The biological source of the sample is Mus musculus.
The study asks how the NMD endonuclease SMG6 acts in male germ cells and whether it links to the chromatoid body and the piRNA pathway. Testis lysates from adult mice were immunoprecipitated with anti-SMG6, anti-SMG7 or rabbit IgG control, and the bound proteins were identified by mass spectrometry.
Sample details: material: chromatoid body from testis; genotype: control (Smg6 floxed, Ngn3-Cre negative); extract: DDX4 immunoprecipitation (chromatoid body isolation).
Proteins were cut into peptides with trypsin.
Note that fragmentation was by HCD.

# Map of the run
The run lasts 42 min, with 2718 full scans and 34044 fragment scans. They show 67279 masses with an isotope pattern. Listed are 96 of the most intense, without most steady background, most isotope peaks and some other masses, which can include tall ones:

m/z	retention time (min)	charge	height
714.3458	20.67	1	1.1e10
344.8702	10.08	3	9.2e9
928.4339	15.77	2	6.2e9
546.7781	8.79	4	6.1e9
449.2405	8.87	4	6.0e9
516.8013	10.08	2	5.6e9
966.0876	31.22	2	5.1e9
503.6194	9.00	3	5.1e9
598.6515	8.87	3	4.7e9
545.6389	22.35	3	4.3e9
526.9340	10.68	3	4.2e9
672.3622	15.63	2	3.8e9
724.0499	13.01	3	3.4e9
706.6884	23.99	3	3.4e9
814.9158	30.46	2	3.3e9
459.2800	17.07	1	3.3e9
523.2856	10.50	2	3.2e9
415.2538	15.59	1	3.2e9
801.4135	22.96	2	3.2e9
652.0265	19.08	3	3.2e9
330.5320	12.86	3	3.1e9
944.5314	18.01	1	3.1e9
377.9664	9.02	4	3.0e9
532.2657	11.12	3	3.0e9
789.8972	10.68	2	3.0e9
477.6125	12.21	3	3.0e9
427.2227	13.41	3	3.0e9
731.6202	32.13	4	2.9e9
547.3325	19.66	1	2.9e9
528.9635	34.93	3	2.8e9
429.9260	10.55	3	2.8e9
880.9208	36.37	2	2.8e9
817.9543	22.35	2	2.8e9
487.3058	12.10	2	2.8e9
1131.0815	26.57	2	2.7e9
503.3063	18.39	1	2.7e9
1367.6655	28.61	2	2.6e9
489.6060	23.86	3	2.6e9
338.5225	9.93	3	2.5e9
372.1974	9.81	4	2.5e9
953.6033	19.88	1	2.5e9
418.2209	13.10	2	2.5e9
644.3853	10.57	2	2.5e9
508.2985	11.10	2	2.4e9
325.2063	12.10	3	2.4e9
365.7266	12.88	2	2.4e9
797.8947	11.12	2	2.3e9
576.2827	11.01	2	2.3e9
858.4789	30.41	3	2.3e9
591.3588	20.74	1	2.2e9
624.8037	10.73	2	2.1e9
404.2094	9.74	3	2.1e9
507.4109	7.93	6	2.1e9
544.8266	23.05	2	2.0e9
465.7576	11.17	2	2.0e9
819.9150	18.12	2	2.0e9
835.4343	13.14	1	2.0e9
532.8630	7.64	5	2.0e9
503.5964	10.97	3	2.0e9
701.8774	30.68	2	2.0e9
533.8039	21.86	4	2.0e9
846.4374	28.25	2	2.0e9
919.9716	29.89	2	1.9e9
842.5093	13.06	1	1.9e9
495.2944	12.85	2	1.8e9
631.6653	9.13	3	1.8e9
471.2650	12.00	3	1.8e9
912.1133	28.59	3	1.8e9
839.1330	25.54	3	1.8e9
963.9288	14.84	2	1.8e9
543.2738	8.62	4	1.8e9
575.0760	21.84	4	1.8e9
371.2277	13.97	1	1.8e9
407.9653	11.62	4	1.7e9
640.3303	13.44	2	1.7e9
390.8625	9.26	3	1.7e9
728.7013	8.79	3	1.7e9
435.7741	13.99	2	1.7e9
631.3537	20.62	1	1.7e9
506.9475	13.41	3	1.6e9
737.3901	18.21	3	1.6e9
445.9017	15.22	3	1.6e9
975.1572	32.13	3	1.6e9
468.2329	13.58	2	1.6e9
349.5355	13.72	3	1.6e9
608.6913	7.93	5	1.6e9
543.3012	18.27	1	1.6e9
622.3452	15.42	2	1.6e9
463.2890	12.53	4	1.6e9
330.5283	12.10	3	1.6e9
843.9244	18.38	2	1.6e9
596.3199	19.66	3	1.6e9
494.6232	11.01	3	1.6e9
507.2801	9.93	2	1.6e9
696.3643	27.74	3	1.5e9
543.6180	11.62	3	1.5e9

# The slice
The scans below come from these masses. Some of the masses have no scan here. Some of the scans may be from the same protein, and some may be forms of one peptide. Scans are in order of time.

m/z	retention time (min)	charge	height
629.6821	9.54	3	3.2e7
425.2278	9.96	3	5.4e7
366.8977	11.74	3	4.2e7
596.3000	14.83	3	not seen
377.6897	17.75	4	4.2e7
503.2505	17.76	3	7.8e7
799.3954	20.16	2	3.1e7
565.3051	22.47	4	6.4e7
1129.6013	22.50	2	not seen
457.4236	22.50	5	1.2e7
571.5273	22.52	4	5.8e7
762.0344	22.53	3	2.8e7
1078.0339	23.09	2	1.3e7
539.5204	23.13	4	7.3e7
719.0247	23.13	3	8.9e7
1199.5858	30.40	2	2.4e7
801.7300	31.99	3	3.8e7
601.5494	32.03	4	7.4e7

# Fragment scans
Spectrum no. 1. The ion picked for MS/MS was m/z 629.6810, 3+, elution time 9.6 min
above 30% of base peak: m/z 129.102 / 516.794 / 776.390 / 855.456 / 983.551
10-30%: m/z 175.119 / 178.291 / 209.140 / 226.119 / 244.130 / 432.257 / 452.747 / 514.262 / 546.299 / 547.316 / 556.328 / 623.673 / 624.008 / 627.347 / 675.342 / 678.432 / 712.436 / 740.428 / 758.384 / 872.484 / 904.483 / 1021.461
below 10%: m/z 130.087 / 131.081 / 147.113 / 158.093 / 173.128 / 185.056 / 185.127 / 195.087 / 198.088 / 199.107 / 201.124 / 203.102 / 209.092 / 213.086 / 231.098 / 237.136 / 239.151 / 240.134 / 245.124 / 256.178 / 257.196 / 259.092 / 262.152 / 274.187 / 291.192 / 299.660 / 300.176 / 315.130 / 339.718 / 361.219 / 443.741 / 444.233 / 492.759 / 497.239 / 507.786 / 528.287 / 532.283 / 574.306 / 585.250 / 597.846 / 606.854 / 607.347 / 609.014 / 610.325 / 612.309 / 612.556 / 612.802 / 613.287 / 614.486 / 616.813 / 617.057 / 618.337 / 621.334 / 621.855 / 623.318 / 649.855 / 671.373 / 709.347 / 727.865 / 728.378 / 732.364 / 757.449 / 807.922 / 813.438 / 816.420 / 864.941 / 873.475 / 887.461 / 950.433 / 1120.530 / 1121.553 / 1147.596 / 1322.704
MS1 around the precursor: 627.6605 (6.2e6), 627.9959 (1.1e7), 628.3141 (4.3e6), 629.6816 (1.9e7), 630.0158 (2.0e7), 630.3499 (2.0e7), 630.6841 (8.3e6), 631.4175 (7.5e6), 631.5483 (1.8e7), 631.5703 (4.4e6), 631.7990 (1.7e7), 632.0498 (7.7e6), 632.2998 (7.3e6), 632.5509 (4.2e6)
ID: none found

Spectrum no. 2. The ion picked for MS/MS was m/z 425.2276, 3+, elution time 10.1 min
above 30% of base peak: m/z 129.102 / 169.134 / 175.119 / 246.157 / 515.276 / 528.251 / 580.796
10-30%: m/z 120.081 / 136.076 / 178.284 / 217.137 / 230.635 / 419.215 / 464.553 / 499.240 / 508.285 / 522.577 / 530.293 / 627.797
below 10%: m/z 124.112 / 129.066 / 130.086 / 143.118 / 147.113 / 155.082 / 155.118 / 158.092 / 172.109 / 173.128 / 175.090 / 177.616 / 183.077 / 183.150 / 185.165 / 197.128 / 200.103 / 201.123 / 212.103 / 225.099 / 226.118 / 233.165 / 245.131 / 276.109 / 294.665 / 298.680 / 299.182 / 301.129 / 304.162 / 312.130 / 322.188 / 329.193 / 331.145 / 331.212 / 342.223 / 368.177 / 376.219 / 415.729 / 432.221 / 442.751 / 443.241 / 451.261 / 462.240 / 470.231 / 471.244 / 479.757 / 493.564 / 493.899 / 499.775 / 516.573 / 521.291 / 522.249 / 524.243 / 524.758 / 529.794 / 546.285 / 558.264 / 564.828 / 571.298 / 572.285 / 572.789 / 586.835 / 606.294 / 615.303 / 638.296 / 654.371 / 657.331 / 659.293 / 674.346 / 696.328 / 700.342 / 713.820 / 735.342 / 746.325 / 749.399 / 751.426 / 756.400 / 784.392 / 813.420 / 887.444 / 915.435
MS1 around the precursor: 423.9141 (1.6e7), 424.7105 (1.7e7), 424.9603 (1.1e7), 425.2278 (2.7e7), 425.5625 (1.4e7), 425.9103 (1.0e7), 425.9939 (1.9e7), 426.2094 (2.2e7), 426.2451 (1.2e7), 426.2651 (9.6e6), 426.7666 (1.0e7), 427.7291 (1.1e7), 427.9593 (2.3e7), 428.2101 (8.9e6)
ID: IMAQIERGEAR
Estimated confidence: secure, 99%
Identified fragments:
158.092: y(1)-NH3+
175.119: y(1)+
217.137: a(2)+
245.131: b(2)+
246.157: y(2)+
294.665: y(5)++
331.145: MAQ internal
415.729: y(7)++
432.221: y(4)+
471.244: y(8)-NH3++
479.757: y(8)++
515.276: y(9)++
571.298: y(5)-NH3+
572.285: y(10)-NH3++
572.789: y(10)-NH3++ isotope
580.796: y(10)++
700.342: y(6)-NH3+
813.420: y(7)-NH3+

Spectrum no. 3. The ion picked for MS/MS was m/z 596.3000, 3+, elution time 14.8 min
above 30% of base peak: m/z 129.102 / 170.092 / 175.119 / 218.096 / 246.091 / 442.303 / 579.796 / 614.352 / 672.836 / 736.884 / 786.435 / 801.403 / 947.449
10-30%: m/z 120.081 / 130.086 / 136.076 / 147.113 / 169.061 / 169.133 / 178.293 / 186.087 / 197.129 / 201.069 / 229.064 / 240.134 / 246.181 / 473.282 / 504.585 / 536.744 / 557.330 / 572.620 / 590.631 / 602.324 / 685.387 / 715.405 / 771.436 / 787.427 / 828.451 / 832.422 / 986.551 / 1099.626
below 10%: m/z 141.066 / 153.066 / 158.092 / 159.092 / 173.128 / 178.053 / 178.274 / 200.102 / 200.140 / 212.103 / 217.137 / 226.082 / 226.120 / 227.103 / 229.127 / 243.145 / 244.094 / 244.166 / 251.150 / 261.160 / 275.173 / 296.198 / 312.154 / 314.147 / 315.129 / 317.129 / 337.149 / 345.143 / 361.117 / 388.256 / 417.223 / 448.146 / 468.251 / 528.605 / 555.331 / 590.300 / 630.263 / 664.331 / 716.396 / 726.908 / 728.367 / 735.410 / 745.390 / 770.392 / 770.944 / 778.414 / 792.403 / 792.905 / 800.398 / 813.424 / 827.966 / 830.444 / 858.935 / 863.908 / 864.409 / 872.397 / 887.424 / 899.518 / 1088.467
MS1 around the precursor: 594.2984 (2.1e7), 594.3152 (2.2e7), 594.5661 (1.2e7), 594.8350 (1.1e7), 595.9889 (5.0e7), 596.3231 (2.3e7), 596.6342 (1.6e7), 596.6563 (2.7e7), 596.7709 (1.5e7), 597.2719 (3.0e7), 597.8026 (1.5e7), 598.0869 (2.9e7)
ID: ANEKWGRDDIENIAR
Estimated confidence: secure, 99%
Identified fragments:
158.092: a(2)+
159.092: W immonium
169.061: b(2)-NH3+
175.119: y(1)+
186.087: b(2)+
229.127: y(2)-NH3+
315.129: b(3)+
473.282: y(4)+
536.744: b(9)++
572.620: y(14)+++
579.796: y(10)++
590.300: prec-H2O+++
590.631: prec-H2O+++ isotope
602.324: y(5)+
672.836: y(11)++
715.405: y(6)+
728.367: y(12)-NH3++
736.884: y(12)++
792.403: y(13)-H2O++
792.905: y(13)-H2O++ isotope
801.403: y(13)++
830.444: y(7)+
Looks chimeric with: MNAQNKLSLTQDPVVK/3 at m/z 595.99, with y(1)+ 147.113, b(2)+ 246.091, y(2)+ 246.181, b(3)+ 317.129, y(4)+ 442.303, y(5)+ 557.330, y(6)+ 685.387, y(7)+ 786.435, y(8)+ 899.518, y(9)+ 986.551

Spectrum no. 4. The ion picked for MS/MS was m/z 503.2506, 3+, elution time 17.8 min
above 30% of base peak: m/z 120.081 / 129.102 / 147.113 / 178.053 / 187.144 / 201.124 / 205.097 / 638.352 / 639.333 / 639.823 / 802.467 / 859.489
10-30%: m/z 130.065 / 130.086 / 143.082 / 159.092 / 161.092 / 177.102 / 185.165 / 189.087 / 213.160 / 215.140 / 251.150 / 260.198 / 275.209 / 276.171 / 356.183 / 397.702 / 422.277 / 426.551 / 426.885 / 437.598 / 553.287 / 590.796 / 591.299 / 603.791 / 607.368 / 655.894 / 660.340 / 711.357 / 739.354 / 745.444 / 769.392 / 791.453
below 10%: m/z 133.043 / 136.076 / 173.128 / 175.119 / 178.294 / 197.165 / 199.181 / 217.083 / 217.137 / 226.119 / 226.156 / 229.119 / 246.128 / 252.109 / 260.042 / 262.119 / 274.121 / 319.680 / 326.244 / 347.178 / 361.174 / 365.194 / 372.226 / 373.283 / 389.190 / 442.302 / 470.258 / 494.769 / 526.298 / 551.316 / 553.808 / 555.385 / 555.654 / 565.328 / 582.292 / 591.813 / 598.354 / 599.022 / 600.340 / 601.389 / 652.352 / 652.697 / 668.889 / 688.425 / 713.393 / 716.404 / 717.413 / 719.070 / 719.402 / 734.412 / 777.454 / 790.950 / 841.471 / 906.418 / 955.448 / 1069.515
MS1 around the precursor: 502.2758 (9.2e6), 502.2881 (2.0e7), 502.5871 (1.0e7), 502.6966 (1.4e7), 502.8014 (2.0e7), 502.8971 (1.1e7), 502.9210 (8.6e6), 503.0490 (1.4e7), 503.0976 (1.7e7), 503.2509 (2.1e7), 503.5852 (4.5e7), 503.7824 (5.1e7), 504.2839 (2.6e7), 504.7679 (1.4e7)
ID: STLHNWMSEFKK
Estimated confidence: secure, 99%
Identified fragments:
120.081: F immonium
129.102: y(1)-H2O+
130.086: y(1)-NH3+
147.113: y(1)+
159.092: W immonium
161.092: a(2)+
189.087: b(2)+
275.209: y(2)+
319.680: y(5)++
361.174: b(6)-H2O++
365.194: LHN internal
422.277: y(3)+
551.316: y(4)+
603.791: y(9)++
638.352: y(5)+
711.357: a(6)+
739.354: b(6)+
769.392: y(6)+
1069.515: y(8)+

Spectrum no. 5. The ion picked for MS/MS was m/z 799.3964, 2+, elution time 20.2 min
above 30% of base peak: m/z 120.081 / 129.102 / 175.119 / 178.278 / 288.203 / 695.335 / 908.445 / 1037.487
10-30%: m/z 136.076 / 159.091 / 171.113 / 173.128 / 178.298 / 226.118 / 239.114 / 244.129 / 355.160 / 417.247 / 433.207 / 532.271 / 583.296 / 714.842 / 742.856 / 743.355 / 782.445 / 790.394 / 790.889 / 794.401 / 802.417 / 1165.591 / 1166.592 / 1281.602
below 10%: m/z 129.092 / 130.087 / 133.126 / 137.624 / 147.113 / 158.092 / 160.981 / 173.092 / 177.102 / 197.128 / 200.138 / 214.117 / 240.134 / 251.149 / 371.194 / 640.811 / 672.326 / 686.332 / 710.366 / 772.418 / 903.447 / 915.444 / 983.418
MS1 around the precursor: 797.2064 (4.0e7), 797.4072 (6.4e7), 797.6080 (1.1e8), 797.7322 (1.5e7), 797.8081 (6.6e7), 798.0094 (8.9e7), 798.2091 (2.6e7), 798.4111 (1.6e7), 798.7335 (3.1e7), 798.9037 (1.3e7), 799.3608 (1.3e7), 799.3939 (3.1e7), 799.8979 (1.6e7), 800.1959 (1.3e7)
ID: LGFDKENVYDELR
Estimated confidence: secure, 99%
Identified fragments:
120.081: F immonium
136.076: Y immonium
158.092: y(1)-NH3+
171.113: b(2)+
175.119: y(1)+
214.117: NV internal
244.129: DK internal
288.203: y(2)+
417.247: y(3)+
433.207: b(4)+
532.271: y(4)+
583.296: y(9)++
640.811: y(10)++
672.326: b(6)-H2O+
695.335: y(5)+
742.856: y(12)++
743.355: y(12)++ isotope
790.394: prec-H2O++
790.889: prec-NH3++
794.401: y(6)+
903.447: b(8)+
908.445: y(7)+
1037.487: y(8)+
1165.591: y(9)+
1166.592: y(9)+ isotope

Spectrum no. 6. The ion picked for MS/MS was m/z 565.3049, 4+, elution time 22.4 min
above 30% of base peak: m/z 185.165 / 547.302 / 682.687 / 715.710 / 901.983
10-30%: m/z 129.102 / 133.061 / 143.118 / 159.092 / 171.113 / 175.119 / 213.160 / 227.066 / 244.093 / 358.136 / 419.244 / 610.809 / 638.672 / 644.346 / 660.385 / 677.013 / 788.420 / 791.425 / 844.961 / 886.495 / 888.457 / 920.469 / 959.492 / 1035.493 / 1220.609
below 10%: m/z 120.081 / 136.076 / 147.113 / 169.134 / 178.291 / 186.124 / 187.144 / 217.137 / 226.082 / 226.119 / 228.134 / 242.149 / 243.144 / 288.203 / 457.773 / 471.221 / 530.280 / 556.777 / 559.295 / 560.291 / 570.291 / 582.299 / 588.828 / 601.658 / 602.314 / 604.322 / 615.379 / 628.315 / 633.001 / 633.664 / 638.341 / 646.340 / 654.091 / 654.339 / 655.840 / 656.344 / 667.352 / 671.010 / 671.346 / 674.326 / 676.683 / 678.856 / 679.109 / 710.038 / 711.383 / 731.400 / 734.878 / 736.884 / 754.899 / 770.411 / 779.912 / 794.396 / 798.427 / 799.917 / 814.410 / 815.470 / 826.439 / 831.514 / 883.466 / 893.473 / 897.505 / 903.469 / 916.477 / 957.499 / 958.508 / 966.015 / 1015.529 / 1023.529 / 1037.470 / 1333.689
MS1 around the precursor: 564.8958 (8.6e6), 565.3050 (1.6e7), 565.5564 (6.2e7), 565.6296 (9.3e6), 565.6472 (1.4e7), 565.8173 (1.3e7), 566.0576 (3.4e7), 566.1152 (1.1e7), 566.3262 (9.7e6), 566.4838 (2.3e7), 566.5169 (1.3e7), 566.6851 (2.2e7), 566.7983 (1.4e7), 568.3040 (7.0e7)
ID: LVDQNLNKIGKDEMLQMIR
Estimated confidence: secure, 99%
Identified fragments:
143.118: IG-CO internal
171.113: IG internal
175.119: y(1)+
185.165: a(2)+
186.124: GK internal
213.160: b(2)+
228.134: NL internal
242.149: LQ internal
243.144: NK internal
244.093: DQ internal
288.203: y(2)+
358.136: DQN internal
419.244: y(3)+
471.221: DQNL internal
530.280: y(4)-NH3+
547.302: y(4)+
570.291: b(5)+
582.299: y(9)++
601.658: y(15)+++
610.809: y(10)++
644.346: y(16)+++
660.385: y(5)+
667.352: y(11)++
682.687: y(17)+++
715.710: y(18)+++
731.400: y(12)++
779.912: y(13)-NH3++
788.420: y(13)++
791.425: y(6)+
799.917: b(14)++
844.961: y(14)++
893.473: y(15)-NH3++
901.983: y(15)++
920.469: y(7)+
957.499: y(16)-NH3++
966.015: y(16)++
1023.529: y(17)++
1035.493: y(8)+
1220.609: y(10)+
1333.689: y(11)+

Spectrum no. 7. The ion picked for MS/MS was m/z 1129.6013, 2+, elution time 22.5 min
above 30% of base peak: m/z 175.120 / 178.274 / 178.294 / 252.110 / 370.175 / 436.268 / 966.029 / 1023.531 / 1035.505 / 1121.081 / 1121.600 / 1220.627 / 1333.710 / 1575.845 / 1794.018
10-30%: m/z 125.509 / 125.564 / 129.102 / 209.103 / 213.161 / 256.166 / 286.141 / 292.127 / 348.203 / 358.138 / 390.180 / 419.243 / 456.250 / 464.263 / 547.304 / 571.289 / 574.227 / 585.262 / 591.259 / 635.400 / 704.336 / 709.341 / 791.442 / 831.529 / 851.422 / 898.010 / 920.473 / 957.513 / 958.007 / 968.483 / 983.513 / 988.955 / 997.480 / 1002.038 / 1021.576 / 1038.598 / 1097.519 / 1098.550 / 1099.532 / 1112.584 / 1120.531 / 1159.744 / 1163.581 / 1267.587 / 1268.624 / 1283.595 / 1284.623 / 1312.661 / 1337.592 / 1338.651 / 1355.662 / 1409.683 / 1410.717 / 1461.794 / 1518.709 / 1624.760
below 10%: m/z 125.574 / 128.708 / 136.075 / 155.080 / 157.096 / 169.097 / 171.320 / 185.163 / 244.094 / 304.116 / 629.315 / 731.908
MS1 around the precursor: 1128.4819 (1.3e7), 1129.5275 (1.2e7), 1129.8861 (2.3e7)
Same neutral mass as scan 6, at another charge and at about the same time. Recurring here: scan 6's y(4)+, y(6)+, y(7)+, y(8)+, y(10)+, y(11)+, y(16)++ and y(17)++.
ID: LVDQNLNKIGKDEMLQMIR
Estimated confidence: secure, 99%
Identified fragments:
175.120: y(1)+
185.163: a(2)+
213.161: b(2)+
358.138: DQN internal
419.243: y(3)+
456.250: b(4)+
547.304: y(4)+
791.442: y(6)+
920.473: y(7)+
957.513: y(16)-NH3++
958.007: y(16)-NH3++ isotope
966.029: y(16)++
1021.576: b(9)-NH3+
1023.531: y(17)++
1035.505: y(8)+
1038.598: b(9)+
1121.081: prec-NH3++
1163.581: y(9)+
1220.627: y(10)+
1333.710: y(11)+
1461.794: y(12)+
1575.845: y(13)+
Looks chimeric with: YTPSGQSGAAASESLFISNHAY/2 at m/z 1129.52, with y(3)+ 390.180, y(6)+ 704.336, y(13)+ 1409.683, y(16)+ 1624.760

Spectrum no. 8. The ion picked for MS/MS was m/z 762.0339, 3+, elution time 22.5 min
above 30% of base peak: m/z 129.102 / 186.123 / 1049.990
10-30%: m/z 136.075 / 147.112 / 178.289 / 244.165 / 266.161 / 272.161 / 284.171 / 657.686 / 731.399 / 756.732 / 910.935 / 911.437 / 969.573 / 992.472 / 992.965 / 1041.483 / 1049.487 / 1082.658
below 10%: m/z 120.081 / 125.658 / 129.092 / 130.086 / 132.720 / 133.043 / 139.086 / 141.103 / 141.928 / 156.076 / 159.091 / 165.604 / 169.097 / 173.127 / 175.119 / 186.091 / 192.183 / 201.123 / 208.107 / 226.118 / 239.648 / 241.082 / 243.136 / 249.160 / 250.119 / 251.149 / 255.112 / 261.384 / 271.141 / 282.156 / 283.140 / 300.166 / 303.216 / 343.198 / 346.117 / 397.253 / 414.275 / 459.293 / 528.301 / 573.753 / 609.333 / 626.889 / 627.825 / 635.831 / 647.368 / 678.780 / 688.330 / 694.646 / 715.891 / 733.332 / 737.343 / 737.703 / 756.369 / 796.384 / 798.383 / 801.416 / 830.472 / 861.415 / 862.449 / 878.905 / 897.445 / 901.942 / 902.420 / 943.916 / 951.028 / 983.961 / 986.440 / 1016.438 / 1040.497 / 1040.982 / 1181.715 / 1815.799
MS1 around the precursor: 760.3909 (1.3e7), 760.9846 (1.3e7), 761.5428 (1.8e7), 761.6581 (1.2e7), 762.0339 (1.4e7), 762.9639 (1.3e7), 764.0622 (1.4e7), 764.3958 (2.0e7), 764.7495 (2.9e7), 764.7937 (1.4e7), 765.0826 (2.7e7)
ID: GKNYTEEEDRFLIC[Carbamidomethyl]MLHK at M+1
Estimated confidence: secure, 99%
Identified fragments:
120.081: F immonium
129.102: y(1)-H2O+
130.086: y(1)-NH3+
133.043: C(cam) immonium
136.075: Y immonium
147.112: y(1)+
169.097: b(2)-NH3+
186.123: b(2)+
266.161: y(2)-H2O+
282.156: b(3)-H2O+
283.140: b(3)-NH3+
284.171: y(2)+
300.166: b(3)+
397.253: y(3)+
528.301: y(4)+
609.333: y(9)++
688.330: y(5)+
733.332: b(12)-NH3++
798.383: b(13)++
801.416: y(6)+
901.942: y(14)-H2O++
902.420: y(14)-NH3++
910.935: y(14)++
911.437: y(14)++ isotope
943.916: b(15)++
983.961: y(15)-NH3++
992.472: y(15)++
992.965: y(15)++ isotope
1040.497: y(16)-H2O++
1040.982: y(16)-NH3++
1041.483: y(16)-NH3++ isotope
1049.487: y(16)++
1049.990: y(16)++ isotope

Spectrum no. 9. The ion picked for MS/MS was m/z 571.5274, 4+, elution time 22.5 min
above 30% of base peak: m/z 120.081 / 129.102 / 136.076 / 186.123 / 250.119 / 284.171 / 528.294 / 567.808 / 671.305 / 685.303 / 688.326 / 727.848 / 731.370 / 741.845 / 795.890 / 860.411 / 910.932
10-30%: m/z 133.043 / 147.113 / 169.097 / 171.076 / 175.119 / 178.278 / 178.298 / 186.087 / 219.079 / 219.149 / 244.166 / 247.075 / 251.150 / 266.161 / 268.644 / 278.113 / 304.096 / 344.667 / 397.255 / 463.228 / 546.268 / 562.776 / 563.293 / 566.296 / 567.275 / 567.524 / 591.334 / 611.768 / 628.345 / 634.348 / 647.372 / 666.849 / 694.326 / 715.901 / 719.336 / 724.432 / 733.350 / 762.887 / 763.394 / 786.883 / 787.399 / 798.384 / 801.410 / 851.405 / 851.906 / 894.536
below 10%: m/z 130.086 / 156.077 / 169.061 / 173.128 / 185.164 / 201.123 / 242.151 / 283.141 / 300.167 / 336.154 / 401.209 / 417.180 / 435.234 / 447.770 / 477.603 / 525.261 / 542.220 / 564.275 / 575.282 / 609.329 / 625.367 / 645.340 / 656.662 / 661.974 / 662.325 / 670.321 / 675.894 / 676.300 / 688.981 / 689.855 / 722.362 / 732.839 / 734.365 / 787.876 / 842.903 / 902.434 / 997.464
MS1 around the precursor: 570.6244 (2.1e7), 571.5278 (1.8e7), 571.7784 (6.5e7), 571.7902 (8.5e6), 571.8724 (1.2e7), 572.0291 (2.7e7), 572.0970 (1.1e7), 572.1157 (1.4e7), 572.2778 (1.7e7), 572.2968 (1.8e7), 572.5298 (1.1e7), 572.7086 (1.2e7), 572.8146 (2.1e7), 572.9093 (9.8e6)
ID: GKNYTEEEDRFLIC[Carbamidomethyl]MLHK
Estimated confidence: secure, 99%
Identified fragments:
120.081: F immonium
129.102: y(1)-H2O+
130.086: y(1)-NH3+
133.043: C(cam) immonium
136.076: Y immonium
147.113: y(1)+
169.097: b(2)-NH3+
186.123: b(2)+
250.119: NY-CO internal
251.150: LH internal
266.161: y(2)-H2O+
278.113: NY internal
283.141: b(3)-NH3+
284.171: y(2)+
300.167: b(3)+
336.154: y(5)-NH3++
344.667: y(5)++
397.255: y(3)+
401.209: y(6)++
435.234: a(4)+
463.228: b(4)+
528.294: y(4)+
542.220: C[Carbamidomethyl]MLH internal
546.268: b(5)-H2O+
564.275: b(5)+
567.275: prec-NH3++++
567.524: prec-NH3++++ isotope
609.329: y(9)++
611.768: b(10)++
661.974: y(15)+++
666.849: y(10)++
671.305: y(5)-NH3+
685.303: b(11)++
688.326: y(5)+
722.362: y(11)-H2O++
731.370: y(11)++
732.839: b(12)-H2O++
741.845: b(12)++
786.883: y(12)-H2O++
795.890: y(12)++
798.384: b(13)++
801.410: y(6)+
851.405: y(13)-H2O++
851.906: y(13)-H2O++ isotope
860.411: y(13)++
910.932: y(14)++

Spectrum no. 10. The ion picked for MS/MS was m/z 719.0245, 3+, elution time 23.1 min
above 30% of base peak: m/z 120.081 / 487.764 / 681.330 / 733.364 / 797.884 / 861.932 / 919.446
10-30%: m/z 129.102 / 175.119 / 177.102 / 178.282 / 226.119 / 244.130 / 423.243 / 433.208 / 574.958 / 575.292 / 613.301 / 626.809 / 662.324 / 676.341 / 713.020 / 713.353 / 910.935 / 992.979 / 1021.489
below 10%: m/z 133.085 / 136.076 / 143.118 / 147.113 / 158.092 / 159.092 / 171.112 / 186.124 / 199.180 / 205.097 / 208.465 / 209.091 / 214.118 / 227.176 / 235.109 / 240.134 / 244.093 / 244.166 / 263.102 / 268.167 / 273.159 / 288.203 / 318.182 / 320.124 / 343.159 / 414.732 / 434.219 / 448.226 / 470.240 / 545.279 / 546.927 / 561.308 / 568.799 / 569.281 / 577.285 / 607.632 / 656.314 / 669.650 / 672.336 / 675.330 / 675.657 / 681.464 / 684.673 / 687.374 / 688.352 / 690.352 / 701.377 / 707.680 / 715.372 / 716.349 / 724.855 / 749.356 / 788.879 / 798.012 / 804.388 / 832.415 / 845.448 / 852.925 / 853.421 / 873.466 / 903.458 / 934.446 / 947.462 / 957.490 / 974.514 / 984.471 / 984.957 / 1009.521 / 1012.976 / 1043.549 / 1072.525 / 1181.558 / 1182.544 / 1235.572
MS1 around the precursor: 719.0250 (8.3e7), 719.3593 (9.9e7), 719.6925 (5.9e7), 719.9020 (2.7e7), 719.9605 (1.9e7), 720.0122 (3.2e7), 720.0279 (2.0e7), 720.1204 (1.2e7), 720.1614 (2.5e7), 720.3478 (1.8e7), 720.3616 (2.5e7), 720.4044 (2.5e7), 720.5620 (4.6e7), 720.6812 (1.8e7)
Against scan 5, the neutral mass is about 557.27 Da heavier. The peaks in common include scan 5's b(2)+, b(4)+, b(8)+, y(1)+ and y(2)+. Moved by the same mass, divided by the ion's charge: scan 5's y(3)+ to 974.514 (y(7)+ here), y(9)++ to 861.932 (y(13)++ here), y(10)++ to 919.446 (y(14)++ here), y(12)++ to 1021.489 (y(16)++ here).
ID: LGFDKENVYDELRQC[Carbamidomethyl]IR
Estimated confidence: secure, 99%
Identified fragments:
120.081: F immonium
136.076: Y immonium
143.118: a(2)+
158.092: y(1)-NH3+
171.112: b(2)+
175.119: y(1)+
177.102: GF-CO internal
186.124: NV-CO internal
205.097: GF internal
214.118: NV internal
235.109: FD-CO internal
244.093: EN internal
244.130: DK internal
263.102: FD internal
288.203: y(2)+
318.182: b(3)+
320.124: GFD internal
343.159: ENV internal
414.732: y(6)-NH3++
423.243: y(6)++
433.208: b(4)+
487.764: y(7)++
545.279: y(8)++
561.308: b(5)+
613.301: y(14)+++
626.809: y(9)++
662.324: y(15)+++
672.336: b(6)-H2O+
676.341: y(10)++
681.330: y(16)+++
690.352: b(6)+
713.020: prec-H2O+++
713.353: prec-NH3+++
715.372: y(5)-NH3+
724.855: y(11)-NH3++
733.364: y(11)++
788.879: y(12)-H2O++
797.884: y(12)++
804.388: b(7)+
852.925: y(13)-H2O++
853.421: y(13)-NH3++
861.932: y(13)++
903.458: b(8)+
910.935: y(14)-NH3++
919.446: y(14)++
934.446: b(15)++
957.490: y(7)-NH3+
974.514: y(7)+
984.471: y(15)-NH3++
992.979: y(15)++
1012.976: y(16)-NH3++
1021.489: y(16)++
1072.525: y(8)-NH3+
1181.558: b(10)+
1235.572: y(9)-NH3+

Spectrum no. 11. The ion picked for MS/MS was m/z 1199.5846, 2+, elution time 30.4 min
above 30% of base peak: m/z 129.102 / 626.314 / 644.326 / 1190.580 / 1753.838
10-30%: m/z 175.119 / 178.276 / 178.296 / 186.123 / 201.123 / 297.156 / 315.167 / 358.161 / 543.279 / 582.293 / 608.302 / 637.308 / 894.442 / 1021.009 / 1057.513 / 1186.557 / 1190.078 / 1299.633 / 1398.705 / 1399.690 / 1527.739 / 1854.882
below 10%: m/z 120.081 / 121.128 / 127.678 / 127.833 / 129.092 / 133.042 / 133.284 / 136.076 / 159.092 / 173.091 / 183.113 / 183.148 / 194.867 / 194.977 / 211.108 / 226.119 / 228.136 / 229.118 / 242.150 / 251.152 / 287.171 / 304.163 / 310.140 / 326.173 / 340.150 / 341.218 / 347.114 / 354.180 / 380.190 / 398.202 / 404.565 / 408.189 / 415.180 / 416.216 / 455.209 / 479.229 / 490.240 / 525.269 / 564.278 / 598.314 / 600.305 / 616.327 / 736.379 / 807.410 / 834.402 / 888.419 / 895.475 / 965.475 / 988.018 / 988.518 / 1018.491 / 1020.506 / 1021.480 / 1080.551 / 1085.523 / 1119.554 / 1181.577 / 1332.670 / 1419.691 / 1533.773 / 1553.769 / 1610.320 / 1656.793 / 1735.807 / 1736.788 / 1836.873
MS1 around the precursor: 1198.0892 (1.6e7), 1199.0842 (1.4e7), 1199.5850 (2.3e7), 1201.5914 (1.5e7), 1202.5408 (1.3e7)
ID: EVEGKTPEEVIEYSAVFWER at M+1
Estimated confidence: secure, 99%
Identified fragments:
120.081: F immonium
136.076: Y immonium
159.092: W immonium
175.119: y(1)+
186.123: GK internal
201.123: a(2)+
211.108: b(2)-H2O+
229.118: b(2)+
287.171: GKT internal
297.156: EGK-H2O internal
304.163: y(2)+
315.167: EGK internal
340.150: b(3)-H2O+
358.161: b(3)+
415.180: b(4)+
416.216: EGKT internal
490.240: y(3)+
525.269: b(5)-H2O+
543.279: b(5)+
616.327: a(6)+
626.314: b(6)-H2O+
637.308: y(4)+
644.326: b(6)+
736.379: y(5)+
807.410: y(6)+
894.442: y(7)+
1020.506: y(17)++
1021.009: y(17)++ isotope
1057.513: y(8)+
1186.557: y(9)+
1190.078: prec-H2O++
1190.580: prec-NH3++
1299.633: y(10)+
1398.705: y(11)+
1527.739: y(12)+
1656.793: y(13)+
1735.807: y(14)-H2O+
1753.838: y(14)+
1836.873: y(15)-H2O+
1854.882: y(15)+

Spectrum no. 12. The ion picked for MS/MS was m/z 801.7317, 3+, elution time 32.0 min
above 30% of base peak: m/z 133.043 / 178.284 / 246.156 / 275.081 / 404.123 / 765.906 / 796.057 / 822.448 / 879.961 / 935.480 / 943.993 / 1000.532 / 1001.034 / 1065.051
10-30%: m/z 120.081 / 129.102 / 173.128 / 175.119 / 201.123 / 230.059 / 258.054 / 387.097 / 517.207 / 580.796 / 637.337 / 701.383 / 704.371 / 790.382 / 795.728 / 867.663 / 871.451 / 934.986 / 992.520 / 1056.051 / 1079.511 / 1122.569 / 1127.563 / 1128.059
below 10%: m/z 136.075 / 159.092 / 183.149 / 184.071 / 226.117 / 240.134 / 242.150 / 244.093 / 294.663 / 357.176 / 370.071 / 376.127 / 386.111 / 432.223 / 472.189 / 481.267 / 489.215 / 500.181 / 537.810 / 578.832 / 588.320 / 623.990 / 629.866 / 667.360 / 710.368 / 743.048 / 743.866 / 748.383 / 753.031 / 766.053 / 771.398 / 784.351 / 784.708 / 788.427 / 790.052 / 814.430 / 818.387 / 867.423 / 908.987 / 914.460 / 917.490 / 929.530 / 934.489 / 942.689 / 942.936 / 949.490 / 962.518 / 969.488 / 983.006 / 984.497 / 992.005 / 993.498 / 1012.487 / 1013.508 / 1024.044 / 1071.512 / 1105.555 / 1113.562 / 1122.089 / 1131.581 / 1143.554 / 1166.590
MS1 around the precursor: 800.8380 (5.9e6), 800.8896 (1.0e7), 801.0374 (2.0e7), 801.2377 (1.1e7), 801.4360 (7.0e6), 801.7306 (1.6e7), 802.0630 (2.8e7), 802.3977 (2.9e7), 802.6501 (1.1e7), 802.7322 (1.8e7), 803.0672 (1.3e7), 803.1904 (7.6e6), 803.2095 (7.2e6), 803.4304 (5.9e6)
Compared with scan 2, this peptide measures about 1129.51 Da heavier. Shared peaks include scan 2's y(1)+, y(2)+, y(4)+, y(5)++ and y(10)++.
ID: C[Carbamidomethyl]NELQDIEKIMAQIERGEAR
Estimated confidence: secure, 99%
Identified fragments:
133.043: a(1)+
175.119: y(1)+
242.150: LQ internal
244.093: NE internal
246.156: y(2)+
258.054: b(2)-NH3+
275.081: b(2)+
294.663: y(5)++
357.176: NEL internal
376.127: a(3)+
386.111: b(3)-H2O+
387.097: b(3)-NH3+
404.123: b(3)+
432.223: y(4)+
489.215: a(4)+
500.181: b(4)-NH3+
517.207: b(4)+
580.796: y(10)++
588.320: y(5)+
637.337: y(11)++
667.360: y(17)+++
701.383: y(12)++
710.368: y(18)+++
748.383: y(19)+++
765.906: y(13)++
795.728: prec-H2O+++
796.057: prec-NH3+++
822.448: y(14)++
871.451: y(15)-NH3++
879.961: y(15)++
934.986: y(16)-H2O++
935.480: y(16)-NH3++
943.993: y(16)++
1000.532: y(17)++
1001.034: y(17)++ isotope
1056.051: y(18)-H2O++
1065.051: y(18)++
1079.511: b(18)++
1113.562: y(19)-NH3++
1143.554: y(10)-NH3+

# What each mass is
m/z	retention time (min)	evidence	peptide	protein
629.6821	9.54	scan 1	unassigned	-
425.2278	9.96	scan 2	IMAQIERGEAR	Smarca5 (or a close relative)
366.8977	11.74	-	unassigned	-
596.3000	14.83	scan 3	ANEKWGRDDIENIAR	Smarca5
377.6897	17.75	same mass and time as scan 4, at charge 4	STLHNWMSEFKK	Smarca5
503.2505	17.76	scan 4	STLHNWMSEFKK	Smarca5
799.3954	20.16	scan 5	LGFDKENVYDELR	Smarca5
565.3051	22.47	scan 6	LVDQNLNKIGKDEMLQMIR	Smarca5
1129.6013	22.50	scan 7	LVDQNLNKIGKDEMLQMIR	Smarca5
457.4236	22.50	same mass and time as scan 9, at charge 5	GKNYTEEEDRFLIC[Carbamidomethyl]MLHK	Smarca5 (or a close relative)
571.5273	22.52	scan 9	GKNYTEEEDRFLIC[Carbamidomethyl]MLHK	Smarca5 (or a close relative)
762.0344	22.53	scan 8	GKNYTEEEDRFLIC[Carbamidomethyl]MLHK at M+1	Smarca5 (or a close relative)
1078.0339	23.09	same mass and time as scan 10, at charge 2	LGFDKENVYDELRQC[Carbamidomethyl]IR	Smarca5
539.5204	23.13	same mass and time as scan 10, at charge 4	LGFDKENVYDELRQC[Carbamidomethyl]IR	Smarca5
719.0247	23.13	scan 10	LGFDKENVYDELRQC[Carbamidomethyl]IR	Smarca5
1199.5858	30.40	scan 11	EVEGKTPEEVIEYSAVFWER at M+1	Smarca5
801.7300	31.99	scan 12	C[Carbamidomethyl]NELQDIEKIMAQIERGEAR	Smarca5 (or a close relative)
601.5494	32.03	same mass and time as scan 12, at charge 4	C[Carbamidomethyl]NELQDIEKIMAQIERGEAR	Smarca5 (or a close relative)

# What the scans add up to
- Scans 2, 3, 4, 5, 6, 7, 8, 9, 10, 11 and 12: 9 peptides of SWI/SNF-related matrix-associated actin-dependent regulator of chromatin subfamily A member 5 (Smarca5, Q91ZW3). These scans cover residues 238-249, 636-654, 855-909 and 943-977 of its 1051 residues. 3 of the peptides could also come from a close relative.